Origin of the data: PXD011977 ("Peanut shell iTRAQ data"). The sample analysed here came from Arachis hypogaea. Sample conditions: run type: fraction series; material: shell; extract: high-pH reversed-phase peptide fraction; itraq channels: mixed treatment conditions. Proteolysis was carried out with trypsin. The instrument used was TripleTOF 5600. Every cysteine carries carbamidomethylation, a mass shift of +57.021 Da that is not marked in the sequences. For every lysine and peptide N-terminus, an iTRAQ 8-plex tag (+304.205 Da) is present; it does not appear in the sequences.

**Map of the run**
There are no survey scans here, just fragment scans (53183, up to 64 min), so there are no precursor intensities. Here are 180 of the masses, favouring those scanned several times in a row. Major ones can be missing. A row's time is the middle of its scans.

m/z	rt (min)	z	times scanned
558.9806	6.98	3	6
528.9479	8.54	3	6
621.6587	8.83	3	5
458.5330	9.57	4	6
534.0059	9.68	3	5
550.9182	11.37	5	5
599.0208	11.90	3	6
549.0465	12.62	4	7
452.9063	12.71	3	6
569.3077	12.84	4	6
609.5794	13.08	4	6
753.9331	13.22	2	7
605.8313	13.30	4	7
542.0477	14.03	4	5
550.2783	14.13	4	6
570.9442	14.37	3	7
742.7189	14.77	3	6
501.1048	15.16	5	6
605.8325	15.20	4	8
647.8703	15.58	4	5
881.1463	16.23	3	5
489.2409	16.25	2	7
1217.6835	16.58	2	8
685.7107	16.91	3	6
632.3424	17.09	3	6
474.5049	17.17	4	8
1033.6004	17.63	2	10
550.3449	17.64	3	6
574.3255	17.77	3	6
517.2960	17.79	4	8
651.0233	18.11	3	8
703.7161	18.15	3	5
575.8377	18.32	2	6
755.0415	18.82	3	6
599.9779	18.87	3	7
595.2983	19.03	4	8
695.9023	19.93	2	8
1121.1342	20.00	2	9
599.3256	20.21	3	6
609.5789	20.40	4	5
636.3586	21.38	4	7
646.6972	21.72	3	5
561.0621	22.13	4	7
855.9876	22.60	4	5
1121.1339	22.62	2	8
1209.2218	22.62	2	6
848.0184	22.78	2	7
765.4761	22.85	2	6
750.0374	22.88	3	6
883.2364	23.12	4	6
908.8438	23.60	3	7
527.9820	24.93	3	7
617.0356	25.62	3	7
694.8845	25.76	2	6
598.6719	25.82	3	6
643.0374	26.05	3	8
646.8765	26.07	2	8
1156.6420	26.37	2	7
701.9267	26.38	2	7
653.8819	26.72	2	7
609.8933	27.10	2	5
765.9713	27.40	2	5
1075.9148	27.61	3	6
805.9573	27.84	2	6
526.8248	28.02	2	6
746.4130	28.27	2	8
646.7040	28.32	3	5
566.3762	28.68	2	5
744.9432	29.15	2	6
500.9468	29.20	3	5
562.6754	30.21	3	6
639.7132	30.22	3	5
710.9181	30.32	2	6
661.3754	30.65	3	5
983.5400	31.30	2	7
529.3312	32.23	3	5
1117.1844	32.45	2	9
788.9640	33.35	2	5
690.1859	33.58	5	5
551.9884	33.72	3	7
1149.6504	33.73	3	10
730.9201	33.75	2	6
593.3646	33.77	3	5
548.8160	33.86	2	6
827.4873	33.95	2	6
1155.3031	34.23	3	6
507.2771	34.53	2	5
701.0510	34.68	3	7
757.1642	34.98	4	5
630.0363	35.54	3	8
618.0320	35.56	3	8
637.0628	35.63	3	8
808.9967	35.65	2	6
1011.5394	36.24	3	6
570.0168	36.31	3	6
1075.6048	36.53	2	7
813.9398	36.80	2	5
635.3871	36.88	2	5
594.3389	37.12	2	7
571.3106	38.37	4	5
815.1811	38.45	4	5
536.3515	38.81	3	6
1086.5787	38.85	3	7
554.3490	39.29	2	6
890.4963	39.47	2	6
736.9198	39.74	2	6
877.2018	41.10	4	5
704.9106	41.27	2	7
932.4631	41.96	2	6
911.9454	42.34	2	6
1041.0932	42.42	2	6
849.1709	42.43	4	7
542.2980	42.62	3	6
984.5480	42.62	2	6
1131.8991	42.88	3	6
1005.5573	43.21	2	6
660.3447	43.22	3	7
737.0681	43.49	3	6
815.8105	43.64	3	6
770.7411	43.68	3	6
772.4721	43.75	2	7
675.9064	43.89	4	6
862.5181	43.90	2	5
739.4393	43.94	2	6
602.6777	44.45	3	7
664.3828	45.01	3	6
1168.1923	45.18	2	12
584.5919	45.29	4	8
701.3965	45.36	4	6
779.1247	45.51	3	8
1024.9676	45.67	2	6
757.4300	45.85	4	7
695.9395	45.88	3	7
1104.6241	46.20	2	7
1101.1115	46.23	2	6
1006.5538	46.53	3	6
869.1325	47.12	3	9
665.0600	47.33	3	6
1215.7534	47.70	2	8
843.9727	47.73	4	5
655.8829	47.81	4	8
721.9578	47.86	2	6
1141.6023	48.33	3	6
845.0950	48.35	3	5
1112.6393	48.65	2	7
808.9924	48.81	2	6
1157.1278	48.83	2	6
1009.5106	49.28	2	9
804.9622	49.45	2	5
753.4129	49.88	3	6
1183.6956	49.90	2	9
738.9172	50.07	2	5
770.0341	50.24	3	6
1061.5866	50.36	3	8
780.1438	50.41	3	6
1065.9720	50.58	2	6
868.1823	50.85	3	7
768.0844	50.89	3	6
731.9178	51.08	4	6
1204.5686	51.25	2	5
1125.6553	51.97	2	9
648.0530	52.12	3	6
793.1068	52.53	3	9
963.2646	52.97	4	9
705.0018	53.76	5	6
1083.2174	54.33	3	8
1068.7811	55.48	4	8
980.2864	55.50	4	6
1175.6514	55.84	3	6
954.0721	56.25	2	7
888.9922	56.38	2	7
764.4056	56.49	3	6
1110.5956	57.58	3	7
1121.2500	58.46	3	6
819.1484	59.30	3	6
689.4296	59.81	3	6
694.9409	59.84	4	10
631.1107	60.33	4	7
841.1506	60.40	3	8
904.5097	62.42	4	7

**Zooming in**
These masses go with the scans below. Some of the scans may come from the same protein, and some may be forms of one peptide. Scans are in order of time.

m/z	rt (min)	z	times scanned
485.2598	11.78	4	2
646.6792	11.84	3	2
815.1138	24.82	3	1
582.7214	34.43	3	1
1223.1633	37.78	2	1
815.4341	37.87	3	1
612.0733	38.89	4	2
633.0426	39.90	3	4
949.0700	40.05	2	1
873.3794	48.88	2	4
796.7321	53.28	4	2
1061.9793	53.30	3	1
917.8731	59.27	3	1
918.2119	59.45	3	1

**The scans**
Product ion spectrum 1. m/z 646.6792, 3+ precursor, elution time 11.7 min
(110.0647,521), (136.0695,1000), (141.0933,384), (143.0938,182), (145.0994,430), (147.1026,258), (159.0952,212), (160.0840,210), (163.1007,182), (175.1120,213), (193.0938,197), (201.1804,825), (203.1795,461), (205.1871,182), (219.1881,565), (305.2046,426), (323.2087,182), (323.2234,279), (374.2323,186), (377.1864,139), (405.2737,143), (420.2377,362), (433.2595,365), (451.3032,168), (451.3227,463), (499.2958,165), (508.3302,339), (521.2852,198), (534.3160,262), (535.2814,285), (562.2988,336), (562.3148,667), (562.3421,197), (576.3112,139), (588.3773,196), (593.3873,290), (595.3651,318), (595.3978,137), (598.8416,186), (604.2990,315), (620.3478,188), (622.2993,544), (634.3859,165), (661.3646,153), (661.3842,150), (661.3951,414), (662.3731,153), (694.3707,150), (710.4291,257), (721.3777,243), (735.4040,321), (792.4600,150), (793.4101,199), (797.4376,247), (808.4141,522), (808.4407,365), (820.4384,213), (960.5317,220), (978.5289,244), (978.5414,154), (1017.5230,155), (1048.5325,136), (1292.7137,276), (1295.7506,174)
Best candidate: QEVM(ox)IGYSDSGK (99%)
Protein: phosphoenolpyruvate carboxylase (Ahy_A03g014768, A0A445DYI0)
What each peak is: 405.2737 (a1) | 451.3227 (y1) | 508.3302 (y2) | 534.3160 (a2) | 562.3148 (b2) | 595.3651 (y3) | 661.3842 (b3) | 797.4376 (y5) | 808.4141 (b4) | 960.5317 (b6-H2O) | 978.5289 (b6) | 1017.5230 (y7)

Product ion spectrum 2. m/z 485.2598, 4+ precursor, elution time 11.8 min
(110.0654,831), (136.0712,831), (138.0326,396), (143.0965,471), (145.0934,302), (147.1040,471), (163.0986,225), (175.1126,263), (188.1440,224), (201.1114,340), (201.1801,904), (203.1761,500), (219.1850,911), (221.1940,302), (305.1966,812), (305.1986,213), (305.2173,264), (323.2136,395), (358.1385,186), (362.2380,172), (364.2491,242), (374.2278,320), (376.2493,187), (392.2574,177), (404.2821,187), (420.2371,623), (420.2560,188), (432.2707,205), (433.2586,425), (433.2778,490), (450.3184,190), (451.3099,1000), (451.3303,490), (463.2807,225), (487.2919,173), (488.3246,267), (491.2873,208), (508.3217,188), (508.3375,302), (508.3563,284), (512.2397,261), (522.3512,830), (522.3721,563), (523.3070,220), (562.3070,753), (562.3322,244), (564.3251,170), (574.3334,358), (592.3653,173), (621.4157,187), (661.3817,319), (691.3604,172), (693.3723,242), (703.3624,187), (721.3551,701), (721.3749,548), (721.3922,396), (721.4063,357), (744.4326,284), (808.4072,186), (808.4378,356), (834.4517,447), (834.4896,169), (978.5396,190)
Same neutral mass as scan 1, in a different charge state and at about the same time. Recurring here: that scan's b2, b3, b4, b6 and y2.
Best candidate: QEVM(ox)IGYSDSGK (90%)
Protein: phosphoenolpyruvate carboxylase (Ahy_A03g014768, A0A445DYI0)
What each peak is: 433.2778 (b1) | 451.3099 (y1) | 508.3375 (y2) | 562.3070 (b2) | 661.3817 (b3) | 693.3723 (y4-NH3) | 808.4072 (b4) | 978.5396 (b6)

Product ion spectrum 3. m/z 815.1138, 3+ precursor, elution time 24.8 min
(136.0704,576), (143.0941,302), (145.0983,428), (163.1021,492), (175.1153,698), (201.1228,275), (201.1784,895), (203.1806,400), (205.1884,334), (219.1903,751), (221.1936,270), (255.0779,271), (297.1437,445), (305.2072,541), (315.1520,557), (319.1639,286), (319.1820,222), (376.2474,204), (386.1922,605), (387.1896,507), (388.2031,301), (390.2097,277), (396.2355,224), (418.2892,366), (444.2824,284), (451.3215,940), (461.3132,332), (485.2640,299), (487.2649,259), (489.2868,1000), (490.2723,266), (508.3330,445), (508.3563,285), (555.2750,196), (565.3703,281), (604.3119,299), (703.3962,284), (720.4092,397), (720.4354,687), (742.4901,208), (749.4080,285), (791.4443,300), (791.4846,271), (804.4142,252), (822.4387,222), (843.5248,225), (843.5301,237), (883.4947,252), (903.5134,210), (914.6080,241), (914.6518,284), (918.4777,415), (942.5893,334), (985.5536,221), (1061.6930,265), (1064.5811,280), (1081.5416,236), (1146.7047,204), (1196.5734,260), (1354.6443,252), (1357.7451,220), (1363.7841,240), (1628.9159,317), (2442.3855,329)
Best candidate: RPALTVFGTDYNTVDGTGVR (99%)
Protein: UDP-glucose 4-epimerase (Ahy_A05g024723, A0A445D6H5)
What each peak is: 461.3132 (b1) | 489.2868 (y5) | 604.3119 (y6) | 742.4901 (b4) | 804.4142 (y8) | 843.5301 (b5) | 918.4777 (y9) | 942.5893 (b6) | 1081.5416 (y10) | 1146.7047 (b8) | 1196.5734 (y11) | 1354.6443 (y13)

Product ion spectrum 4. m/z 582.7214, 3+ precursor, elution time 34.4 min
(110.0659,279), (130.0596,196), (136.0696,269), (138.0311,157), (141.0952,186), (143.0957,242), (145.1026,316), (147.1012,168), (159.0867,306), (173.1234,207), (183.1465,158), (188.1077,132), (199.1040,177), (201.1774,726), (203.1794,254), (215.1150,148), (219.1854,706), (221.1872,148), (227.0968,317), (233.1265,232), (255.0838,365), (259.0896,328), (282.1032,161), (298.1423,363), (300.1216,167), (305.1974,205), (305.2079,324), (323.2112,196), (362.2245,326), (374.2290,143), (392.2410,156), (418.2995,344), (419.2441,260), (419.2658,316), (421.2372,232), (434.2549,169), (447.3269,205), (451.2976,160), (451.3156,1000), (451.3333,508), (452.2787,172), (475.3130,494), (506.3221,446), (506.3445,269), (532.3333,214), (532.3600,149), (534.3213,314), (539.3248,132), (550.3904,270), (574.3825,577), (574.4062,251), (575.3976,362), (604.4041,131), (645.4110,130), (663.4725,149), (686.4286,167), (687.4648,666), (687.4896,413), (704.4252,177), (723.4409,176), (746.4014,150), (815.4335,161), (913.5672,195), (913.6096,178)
Best candidate: GLVLPEAVLVK (99%)
Protein: 60S ribosomal export protein NMD3 (Ahy_A03g011276, A0A445DQ92)
What each peak is: 447.3269 (a2) | 451.3156 (y1) | 475.3130 (b2) | 550.3904 (y2) | 574.3825 (b3) | 663.4725 (y3) | 687.4648 (b4) | 913.5672 (b6)

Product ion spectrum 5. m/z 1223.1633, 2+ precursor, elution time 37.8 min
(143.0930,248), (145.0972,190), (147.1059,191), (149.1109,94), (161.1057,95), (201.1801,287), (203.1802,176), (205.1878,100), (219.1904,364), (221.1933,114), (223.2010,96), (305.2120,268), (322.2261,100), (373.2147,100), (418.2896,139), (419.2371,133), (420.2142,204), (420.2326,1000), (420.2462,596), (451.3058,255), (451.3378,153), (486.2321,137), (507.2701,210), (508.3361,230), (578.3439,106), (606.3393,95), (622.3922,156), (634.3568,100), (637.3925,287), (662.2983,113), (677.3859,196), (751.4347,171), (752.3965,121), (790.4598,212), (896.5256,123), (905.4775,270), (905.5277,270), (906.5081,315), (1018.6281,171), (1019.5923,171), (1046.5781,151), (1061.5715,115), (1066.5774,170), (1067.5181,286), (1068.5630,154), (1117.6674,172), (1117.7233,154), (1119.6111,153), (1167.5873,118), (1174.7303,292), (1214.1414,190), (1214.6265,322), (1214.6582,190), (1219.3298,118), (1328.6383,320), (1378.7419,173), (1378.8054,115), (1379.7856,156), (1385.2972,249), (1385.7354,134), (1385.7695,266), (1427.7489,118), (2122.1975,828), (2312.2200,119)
Best candidate: N(deam)SVALDIVNFGEEDEGK (99%)
Protein: 26S proteasome non-ATPase regulatory subunit 4 homolog (Ahy_A01g003961, A0A445EUE2)
What each peak is: 305.2120 (intact tag) | 420.2462 (b1) | 507.2701 (b2) | 508.3361 (y2) | 578.3439 (a3) | 606.3393 (b3) | 637.3925 (y3) | 677.3859 (b4) | 752.3965 (y4) | 790.4598 (b5) | 905.4775 (b6) | 1067.5181 (y7) | 1214.1414 (precursor-H2O++) | 1214.6265 (precursor-NH3++) | 1214.6582 (b9-NH3) | 1328.6383 (y9) | 1378.7419 (b10)

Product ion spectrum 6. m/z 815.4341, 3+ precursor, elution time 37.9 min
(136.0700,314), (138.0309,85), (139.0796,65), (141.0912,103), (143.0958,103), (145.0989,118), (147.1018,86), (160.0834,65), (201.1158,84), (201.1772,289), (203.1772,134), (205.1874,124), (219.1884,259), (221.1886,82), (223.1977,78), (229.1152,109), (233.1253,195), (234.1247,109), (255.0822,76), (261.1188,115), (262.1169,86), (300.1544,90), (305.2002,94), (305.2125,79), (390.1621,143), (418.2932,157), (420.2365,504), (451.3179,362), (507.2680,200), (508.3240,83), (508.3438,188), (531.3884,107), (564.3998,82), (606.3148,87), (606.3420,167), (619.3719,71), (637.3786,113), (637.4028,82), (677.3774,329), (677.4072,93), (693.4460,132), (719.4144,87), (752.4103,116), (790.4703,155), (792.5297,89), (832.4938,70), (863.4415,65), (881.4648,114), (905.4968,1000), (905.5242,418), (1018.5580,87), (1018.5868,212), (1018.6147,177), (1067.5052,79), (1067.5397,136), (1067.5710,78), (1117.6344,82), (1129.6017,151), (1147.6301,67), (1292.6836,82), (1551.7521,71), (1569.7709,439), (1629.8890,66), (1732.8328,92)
Compared with scan 5, this peptide measures about 1.03 Da lighter. Shared peaks include scan 5's y2, y3, y4 and y7.
Best candidate: NSVALDIVNFGEEDEGK (90%)
Protein: 26S proteasome non-ATPase regulatory subunit 4 homolog (Ahy_A01g003961, A0A445EUE2)
What each peak is: 305.2125 (intact tag) | 451.3179 (y1) | 508.3438 (y2) | 619.3719 (y3-H2O) | 637.3786 (y3) | 752.4103 (y4) | 863.4415 (y5-H2O) | 881.4648 (y5) | 1067.5052 (y7)

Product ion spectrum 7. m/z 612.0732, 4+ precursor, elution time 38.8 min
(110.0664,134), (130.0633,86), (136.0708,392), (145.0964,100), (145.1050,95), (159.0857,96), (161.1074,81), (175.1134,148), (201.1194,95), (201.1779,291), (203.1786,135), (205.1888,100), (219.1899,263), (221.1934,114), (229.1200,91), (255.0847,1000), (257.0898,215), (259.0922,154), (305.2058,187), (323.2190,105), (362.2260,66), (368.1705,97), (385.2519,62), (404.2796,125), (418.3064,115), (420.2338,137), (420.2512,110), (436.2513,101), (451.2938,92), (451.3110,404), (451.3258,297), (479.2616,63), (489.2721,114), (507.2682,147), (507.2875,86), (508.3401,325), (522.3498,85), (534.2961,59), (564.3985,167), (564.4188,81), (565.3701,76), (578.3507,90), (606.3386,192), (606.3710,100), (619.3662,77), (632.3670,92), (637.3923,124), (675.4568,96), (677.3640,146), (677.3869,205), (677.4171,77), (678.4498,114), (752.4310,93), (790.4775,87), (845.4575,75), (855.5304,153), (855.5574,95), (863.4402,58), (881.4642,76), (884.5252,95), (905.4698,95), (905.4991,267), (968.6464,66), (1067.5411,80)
Same neutral mass as scan 5, at another charge. Recurring here: that scan's b2, b3, b4, y2 and y3.
Best candidate: N(deam)SVALDIVNFGEEDEGK (99%)
Protein: 26S proteasome non-ATPase regulatory subunit 4 homolog (Ahy_A01g003961, A0A445EUE2)
What each peak is: 420.2338 (b1) | 451.3110 (y1) | 507.2682 (b2) | 508.3401 (y2) | 578.3507 (a3) | 606.3386 (b3) | 619.3662 (y3-H2O) | 637.3923 (y3) | 677.3869 (b4) | 863.4402 (y5-H2O) | 881.4642 (y5) | 905.4991 (b6)

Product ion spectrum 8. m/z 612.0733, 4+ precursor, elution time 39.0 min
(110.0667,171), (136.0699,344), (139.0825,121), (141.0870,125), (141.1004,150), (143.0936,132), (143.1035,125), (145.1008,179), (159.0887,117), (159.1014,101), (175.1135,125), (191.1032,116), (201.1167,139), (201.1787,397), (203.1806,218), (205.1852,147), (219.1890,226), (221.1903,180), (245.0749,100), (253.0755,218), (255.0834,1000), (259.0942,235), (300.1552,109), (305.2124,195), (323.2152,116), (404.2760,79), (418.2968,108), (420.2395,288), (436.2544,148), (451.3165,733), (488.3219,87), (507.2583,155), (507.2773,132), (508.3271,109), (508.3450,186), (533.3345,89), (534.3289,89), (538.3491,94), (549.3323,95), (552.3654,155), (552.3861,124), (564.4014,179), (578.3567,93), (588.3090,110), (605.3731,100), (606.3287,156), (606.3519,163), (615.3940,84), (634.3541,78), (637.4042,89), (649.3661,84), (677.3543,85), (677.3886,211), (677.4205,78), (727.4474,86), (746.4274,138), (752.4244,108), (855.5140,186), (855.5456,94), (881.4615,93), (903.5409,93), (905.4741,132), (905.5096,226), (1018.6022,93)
Same precursor as scan 7 and at about the same time. Shared peaks include scan 7's b1, b2, b3, b4, y1, y2 and y5.
Best candidate: N(deam)SVALDIVNFGEEDEGK (99%)
Protein: 26S proteasome non-ATPase regulatory subunit 4 homolog (Ahy_A01g003961, A0A445EUE2)
What each peak is: 305.2124 (intact tag) | 420.2395 (b1) | 451.3165 (y1) | 507.2773 (b2) | 508.3450 (y2) | 578.3567 (a3) | 606.3287 (b3) | 677.3886 (b4) | 752.4244 (y4) | 881.4615 (y5) | 905.4741 (b6)

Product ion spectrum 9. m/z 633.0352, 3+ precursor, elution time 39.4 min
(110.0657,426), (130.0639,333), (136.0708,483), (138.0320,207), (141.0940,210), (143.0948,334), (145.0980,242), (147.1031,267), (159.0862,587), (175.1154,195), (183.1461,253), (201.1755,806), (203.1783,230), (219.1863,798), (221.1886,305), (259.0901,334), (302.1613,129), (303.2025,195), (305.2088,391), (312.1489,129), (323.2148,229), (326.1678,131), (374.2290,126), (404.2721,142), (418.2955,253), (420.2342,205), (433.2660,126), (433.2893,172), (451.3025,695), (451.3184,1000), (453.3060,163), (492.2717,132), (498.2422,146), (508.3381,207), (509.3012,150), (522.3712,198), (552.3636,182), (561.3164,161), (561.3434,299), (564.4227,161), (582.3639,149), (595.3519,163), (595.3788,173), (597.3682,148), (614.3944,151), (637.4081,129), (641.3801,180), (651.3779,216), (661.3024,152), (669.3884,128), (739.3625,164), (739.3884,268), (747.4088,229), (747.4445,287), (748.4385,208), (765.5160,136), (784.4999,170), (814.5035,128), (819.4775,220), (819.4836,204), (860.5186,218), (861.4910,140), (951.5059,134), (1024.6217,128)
Best candidate: QQWLLSELSGK (90%)
Protein: phosphoenolpyruvate carboxylase (Ahy_A03g014768, A0A445DYI0)
What each peak is: 433.2660 (b1) | 451.3184 (y1) | 508.3381 (y2) | 595.3788 (y3) | 747.4088 (b3) | 819.4836 (y5-H2O)

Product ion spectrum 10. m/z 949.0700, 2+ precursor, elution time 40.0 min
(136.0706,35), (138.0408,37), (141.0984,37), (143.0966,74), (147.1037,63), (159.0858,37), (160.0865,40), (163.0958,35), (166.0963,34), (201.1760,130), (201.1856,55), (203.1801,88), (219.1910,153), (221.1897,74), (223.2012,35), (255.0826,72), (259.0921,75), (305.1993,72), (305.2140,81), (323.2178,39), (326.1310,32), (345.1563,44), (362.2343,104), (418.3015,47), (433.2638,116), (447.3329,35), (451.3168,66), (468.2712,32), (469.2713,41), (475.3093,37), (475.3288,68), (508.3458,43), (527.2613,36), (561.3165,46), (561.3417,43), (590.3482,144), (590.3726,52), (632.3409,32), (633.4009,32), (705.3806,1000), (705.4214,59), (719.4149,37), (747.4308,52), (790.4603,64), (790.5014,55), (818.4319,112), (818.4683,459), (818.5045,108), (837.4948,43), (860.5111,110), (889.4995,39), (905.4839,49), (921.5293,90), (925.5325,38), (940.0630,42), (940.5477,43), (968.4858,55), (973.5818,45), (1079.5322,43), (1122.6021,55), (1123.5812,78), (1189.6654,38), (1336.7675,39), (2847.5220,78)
Same neutral mass as scan 9, at another charge. The peaks in common include scan 9's b1, y1 and y2.
Best candidate: QQWLLSELSGK (90%)
Protein: phosphoenolpyruvate carboxylase (Ahy_A03g014768, A0A445DYI0)
What each peak is: 305.2140 (intact tag) | 433.2638 (b1) | 451.3168 (y1) | 508.3458 (y2) | 719.4149 (a3) | 837.4948 (y5) | 940.0630 (precursor-H2O++) | 940.5477 (precursor-NH3++) | 973.5818 (b5) | 1189.6654 (b7) | 1336.7675 (y9)

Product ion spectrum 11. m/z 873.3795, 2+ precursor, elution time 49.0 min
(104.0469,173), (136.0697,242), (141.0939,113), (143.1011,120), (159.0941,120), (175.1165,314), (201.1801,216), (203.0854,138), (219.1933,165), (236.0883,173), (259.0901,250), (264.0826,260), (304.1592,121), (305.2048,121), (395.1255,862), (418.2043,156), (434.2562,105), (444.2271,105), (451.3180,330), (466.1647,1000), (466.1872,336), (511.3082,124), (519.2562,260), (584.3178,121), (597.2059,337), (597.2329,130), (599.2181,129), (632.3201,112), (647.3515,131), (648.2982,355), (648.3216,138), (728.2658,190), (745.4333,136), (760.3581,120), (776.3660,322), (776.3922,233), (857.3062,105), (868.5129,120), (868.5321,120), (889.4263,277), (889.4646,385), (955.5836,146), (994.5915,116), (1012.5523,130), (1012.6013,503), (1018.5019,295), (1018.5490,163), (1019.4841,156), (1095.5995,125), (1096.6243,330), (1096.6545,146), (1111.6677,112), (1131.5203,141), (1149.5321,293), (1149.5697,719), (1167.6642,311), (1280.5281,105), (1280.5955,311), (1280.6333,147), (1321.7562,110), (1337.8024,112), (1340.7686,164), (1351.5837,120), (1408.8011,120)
Best candidate: none found

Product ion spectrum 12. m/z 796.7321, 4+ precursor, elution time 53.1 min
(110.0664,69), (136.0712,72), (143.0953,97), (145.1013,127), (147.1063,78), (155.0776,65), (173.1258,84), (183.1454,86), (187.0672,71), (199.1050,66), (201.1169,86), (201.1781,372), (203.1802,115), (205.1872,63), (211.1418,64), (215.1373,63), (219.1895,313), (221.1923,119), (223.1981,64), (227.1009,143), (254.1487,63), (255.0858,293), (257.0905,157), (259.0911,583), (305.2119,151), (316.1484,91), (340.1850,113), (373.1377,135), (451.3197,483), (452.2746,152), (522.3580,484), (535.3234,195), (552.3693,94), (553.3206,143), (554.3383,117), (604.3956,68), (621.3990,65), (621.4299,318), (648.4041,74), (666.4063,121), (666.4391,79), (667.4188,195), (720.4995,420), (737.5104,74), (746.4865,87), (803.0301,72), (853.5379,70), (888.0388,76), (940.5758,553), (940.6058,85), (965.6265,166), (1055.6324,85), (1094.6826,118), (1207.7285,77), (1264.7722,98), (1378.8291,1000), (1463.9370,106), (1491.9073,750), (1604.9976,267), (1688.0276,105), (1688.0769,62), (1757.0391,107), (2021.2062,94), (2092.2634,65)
Best candidate: KLDELGNLITSLDAGDSIVVAK (99%)
Protein: phosphoenolpyruvate carboxylase (Ahy_A03g014768, A0A445DYI0)
What each peak is: 305.2119 (intact tag) | 451.3197 (y1) | 522.3580 (y2) | 604.3956 (y3-NH3) | 621.4299 (y3) | 720.4995 (y4) | 737.5104 (b1) | 853.5379 (b10++) | 888.0388 (b11-H2O++) | 965.6265 (b3) | 1094.6826 (b4) | 1207.7285 (b5) | 1264.7722 (b6) | 1378.8291 (b7) | 1491.9073 (b8) | 1604.9976 (b9) | 1688.0276 (b10-H2O) | 2021.2062 (b13) | 2092.2634 (b14)

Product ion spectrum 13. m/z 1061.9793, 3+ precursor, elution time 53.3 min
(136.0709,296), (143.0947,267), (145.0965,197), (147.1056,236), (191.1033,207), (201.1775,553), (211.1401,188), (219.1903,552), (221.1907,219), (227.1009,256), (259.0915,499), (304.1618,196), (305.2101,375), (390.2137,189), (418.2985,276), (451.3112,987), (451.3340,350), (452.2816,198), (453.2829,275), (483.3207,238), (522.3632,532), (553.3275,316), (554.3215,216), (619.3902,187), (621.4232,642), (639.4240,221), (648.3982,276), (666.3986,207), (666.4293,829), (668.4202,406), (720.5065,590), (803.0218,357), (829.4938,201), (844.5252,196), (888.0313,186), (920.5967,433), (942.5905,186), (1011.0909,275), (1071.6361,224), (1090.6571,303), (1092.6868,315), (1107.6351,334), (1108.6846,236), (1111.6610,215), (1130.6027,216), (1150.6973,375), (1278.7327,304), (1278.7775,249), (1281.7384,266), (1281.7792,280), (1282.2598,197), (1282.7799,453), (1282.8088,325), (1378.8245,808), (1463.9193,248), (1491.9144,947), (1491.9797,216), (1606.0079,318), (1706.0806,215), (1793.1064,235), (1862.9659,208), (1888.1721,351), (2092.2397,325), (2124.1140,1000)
Same neutral mass as scan 12, in a different charge state and at about the same time. Shared peaks include scan 12's b7, b8, b14, y1, y2, y3 and y4.
Best candidate: KLDELGNLITSLDAGDSIVVAK (98%)
Protein: phosphoenolpyruvate carboxylase (Ahy_A03g014768, A0A445DYI0)
What each peak is: 451.3112 (y1) | 483.3207 (b3++) | 522.3632 (y2) | 621.4232 (y3) | 720.5065 (y4) | 844.5252 (b10-H2O++) | 888.0313 (b11-H2O++) | 920.5967 (y6) | 1011.0909 (b13++) | 1092.6868 (y8) | 1278.7327 (y10) | 1282.2598 (b19++) | 1378.8245 (b7) | 1463.9193 (a8) | 1491.9144 (b8) | 1706.0806 (b10) | 1793.1064 (b11) | 1888.1721 (b12-H2O) | 2092.2397 (b14)

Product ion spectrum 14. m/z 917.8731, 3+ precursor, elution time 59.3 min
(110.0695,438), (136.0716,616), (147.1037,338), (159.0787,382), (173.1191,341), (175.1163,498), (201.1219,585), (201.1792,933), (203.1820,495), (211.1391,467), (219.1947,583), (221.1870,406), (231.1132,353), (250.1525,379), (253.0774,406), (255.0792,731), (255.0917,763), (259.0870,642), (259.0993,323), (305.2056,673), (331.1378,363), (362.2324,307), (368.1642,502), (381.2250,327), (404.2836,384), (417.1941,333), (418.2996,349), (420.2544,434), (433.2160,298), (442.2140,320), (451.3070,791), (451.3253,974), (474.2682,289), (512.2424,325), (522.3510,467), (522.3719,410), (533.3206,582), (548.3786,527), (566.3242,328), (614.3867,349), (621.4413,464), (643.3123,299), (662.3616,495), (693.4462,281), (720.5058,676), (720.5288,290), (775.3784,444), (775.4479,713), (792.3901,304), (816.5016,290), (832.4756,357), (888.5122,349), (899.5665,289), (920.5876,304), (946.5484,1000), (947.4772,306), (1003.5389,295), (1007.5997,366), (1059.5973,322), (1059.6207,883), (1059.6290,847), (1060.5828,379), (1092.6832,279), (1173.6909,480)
Against scan 12, this peptide measures about 432.30 Da lighter. The peaks in common include scan 12's y1, y2 and y4. Shifted by that mass: scan 12's b3 to 533.3206 (b2 here), b6 to 832.4756 (b5 here), b8 to 1059.5973 (b7 here).
Best candidate: LDELGNLITSLDAGDSIVVAK (90%)
Protein: phosphoenolpyruvate carboxylase (Ahy_A03g014768, A0A445DYI0)
What each peak is: 418.2996 (b1) | 451.3253 (y1) | 522.3510 (y2) | 533.3206 (b2) | 662.3616 (b3) | 720.5058 (y4) | 775.4479 (b4) | 832.4756 (b5) | 1059.5973 (b7)

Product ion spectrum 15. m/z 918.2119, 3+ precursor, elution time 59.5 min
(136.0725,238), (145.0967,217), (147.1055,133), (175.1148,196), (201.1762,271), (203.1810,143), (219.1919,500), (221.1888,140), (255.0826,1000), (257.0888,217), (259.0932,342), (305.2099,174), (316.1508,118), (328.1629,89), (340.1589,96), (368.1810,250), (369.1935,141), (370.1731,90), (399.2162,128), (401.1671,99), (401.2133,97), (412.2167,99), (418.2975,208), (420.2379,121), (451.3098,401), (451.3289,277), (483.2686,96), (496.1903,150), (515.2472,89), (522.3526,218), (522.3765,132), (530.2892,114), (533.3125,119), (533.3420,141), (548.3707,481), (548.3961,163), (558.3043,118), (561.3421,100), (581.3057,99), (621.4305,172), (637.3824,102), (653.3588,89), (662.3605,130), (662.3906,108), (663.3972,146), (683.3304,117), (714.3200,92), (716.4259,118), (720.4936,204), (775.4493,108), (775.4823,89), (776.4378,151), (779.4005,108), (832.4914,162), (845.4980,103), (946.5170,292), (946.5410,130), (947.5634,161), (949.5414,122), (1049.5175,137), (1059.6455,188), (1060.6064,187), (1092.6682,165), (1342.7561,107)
Best candidate: LDELGNLITSLDAGDSIVVAK via the M+1 peak (90%)
Protein: phosphoenolpyruvate carboxylase (Ahy_A03g014768, A0A445DYI0)
What each peak is: 418.2975 (b1) | 451.3098 (y1) | 522.3526 (y2) | 621.4305 (y3) | 662.3605 (b3) | 720.4936 (y4) | 775.4493 (b4) | 946.5170 (b6) | 1092.6682 (y8) | 1342.7561 (b10-H2O)

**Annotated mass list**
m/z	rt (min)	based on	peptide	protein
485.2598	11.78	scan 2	QEVM(ox)IGYSDSGK	phosphoenolpyruvate carboxylase (A0A445DYI0)
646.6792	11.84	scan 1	QEVM(ox)IGYSDSGK	phosphoenolpyruvate carboxylase (A0A445DYI0)
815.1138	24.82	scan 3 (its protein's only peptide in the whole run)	RPALTVFGTDYNTVDGTGVR	UDP-glucose 4-epimerase (A0A445D6H5) (rests on one peptide)
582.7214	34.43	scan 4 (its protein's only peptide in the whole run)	GLVLPEAVLVK	60S ribosomal export protein NMD3 (A0A445DQ92) (rests on one peptide)
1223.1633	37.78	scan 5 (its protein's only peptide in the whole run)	N(deam)SVALDIVNFGEEDEGK	26S proteasome non-ATPase regulatory subunit 4 homolog (A0A445EUE2) (rests on one peptide)
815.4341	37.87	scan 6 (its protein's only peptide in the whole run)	NSVALDIVNFGEEDEGK	26S proteasome non-ATPase regulatory subunit 4 homolog (A0A445EUE2) (rests on one peptide)
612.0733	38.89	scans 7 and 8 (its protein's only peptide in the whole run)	N(deam)SVALDIVNFGEEDEGK	26S proteasome non-ATPase regulatory subunit 4 homolog (A0A445EUE2) (rests on one peptide)
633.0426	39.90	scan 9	QQWLLSELSGK	phosphoenolpyruvate carboxylase (A0A445DYI0)
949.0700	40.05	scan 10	QQWLLSELSGK	phosphoenolpyruvate carboxylase (A0A445DYI0)
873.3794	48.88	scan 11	not assigned	-
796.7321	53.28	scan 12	KLDELGNLITSLDAGDSIVVAK	phosphoenolpyruvate carboxylase (A0A445DYI0)
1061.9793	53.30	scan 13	KLDELGNLITSLDAGDSIVVAK	phosphoenolpyruvate carboxylase (A0A445DYI0)
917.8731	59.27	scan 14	LDELGNLITSLDAGDSIVVAK	phosphoenolpyruvate carboxylase (A0A445DYI0)
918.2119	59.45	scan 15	LDELGNLITSLDAGDSIVVAK via the M+1 peak	phosphoenolpyruvate carboxylase (A0A445DYI0)

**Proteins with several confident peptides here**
- Scans 1, 2, 9, 10, 12, 13, 14 and 15: 4 peptides of phosphoenolpyruvate carboxylase (Ahy_A03g014768, A0A445DYI0). These scans cover residues 74-95, 492-502 and 600-611 of its 976 residues.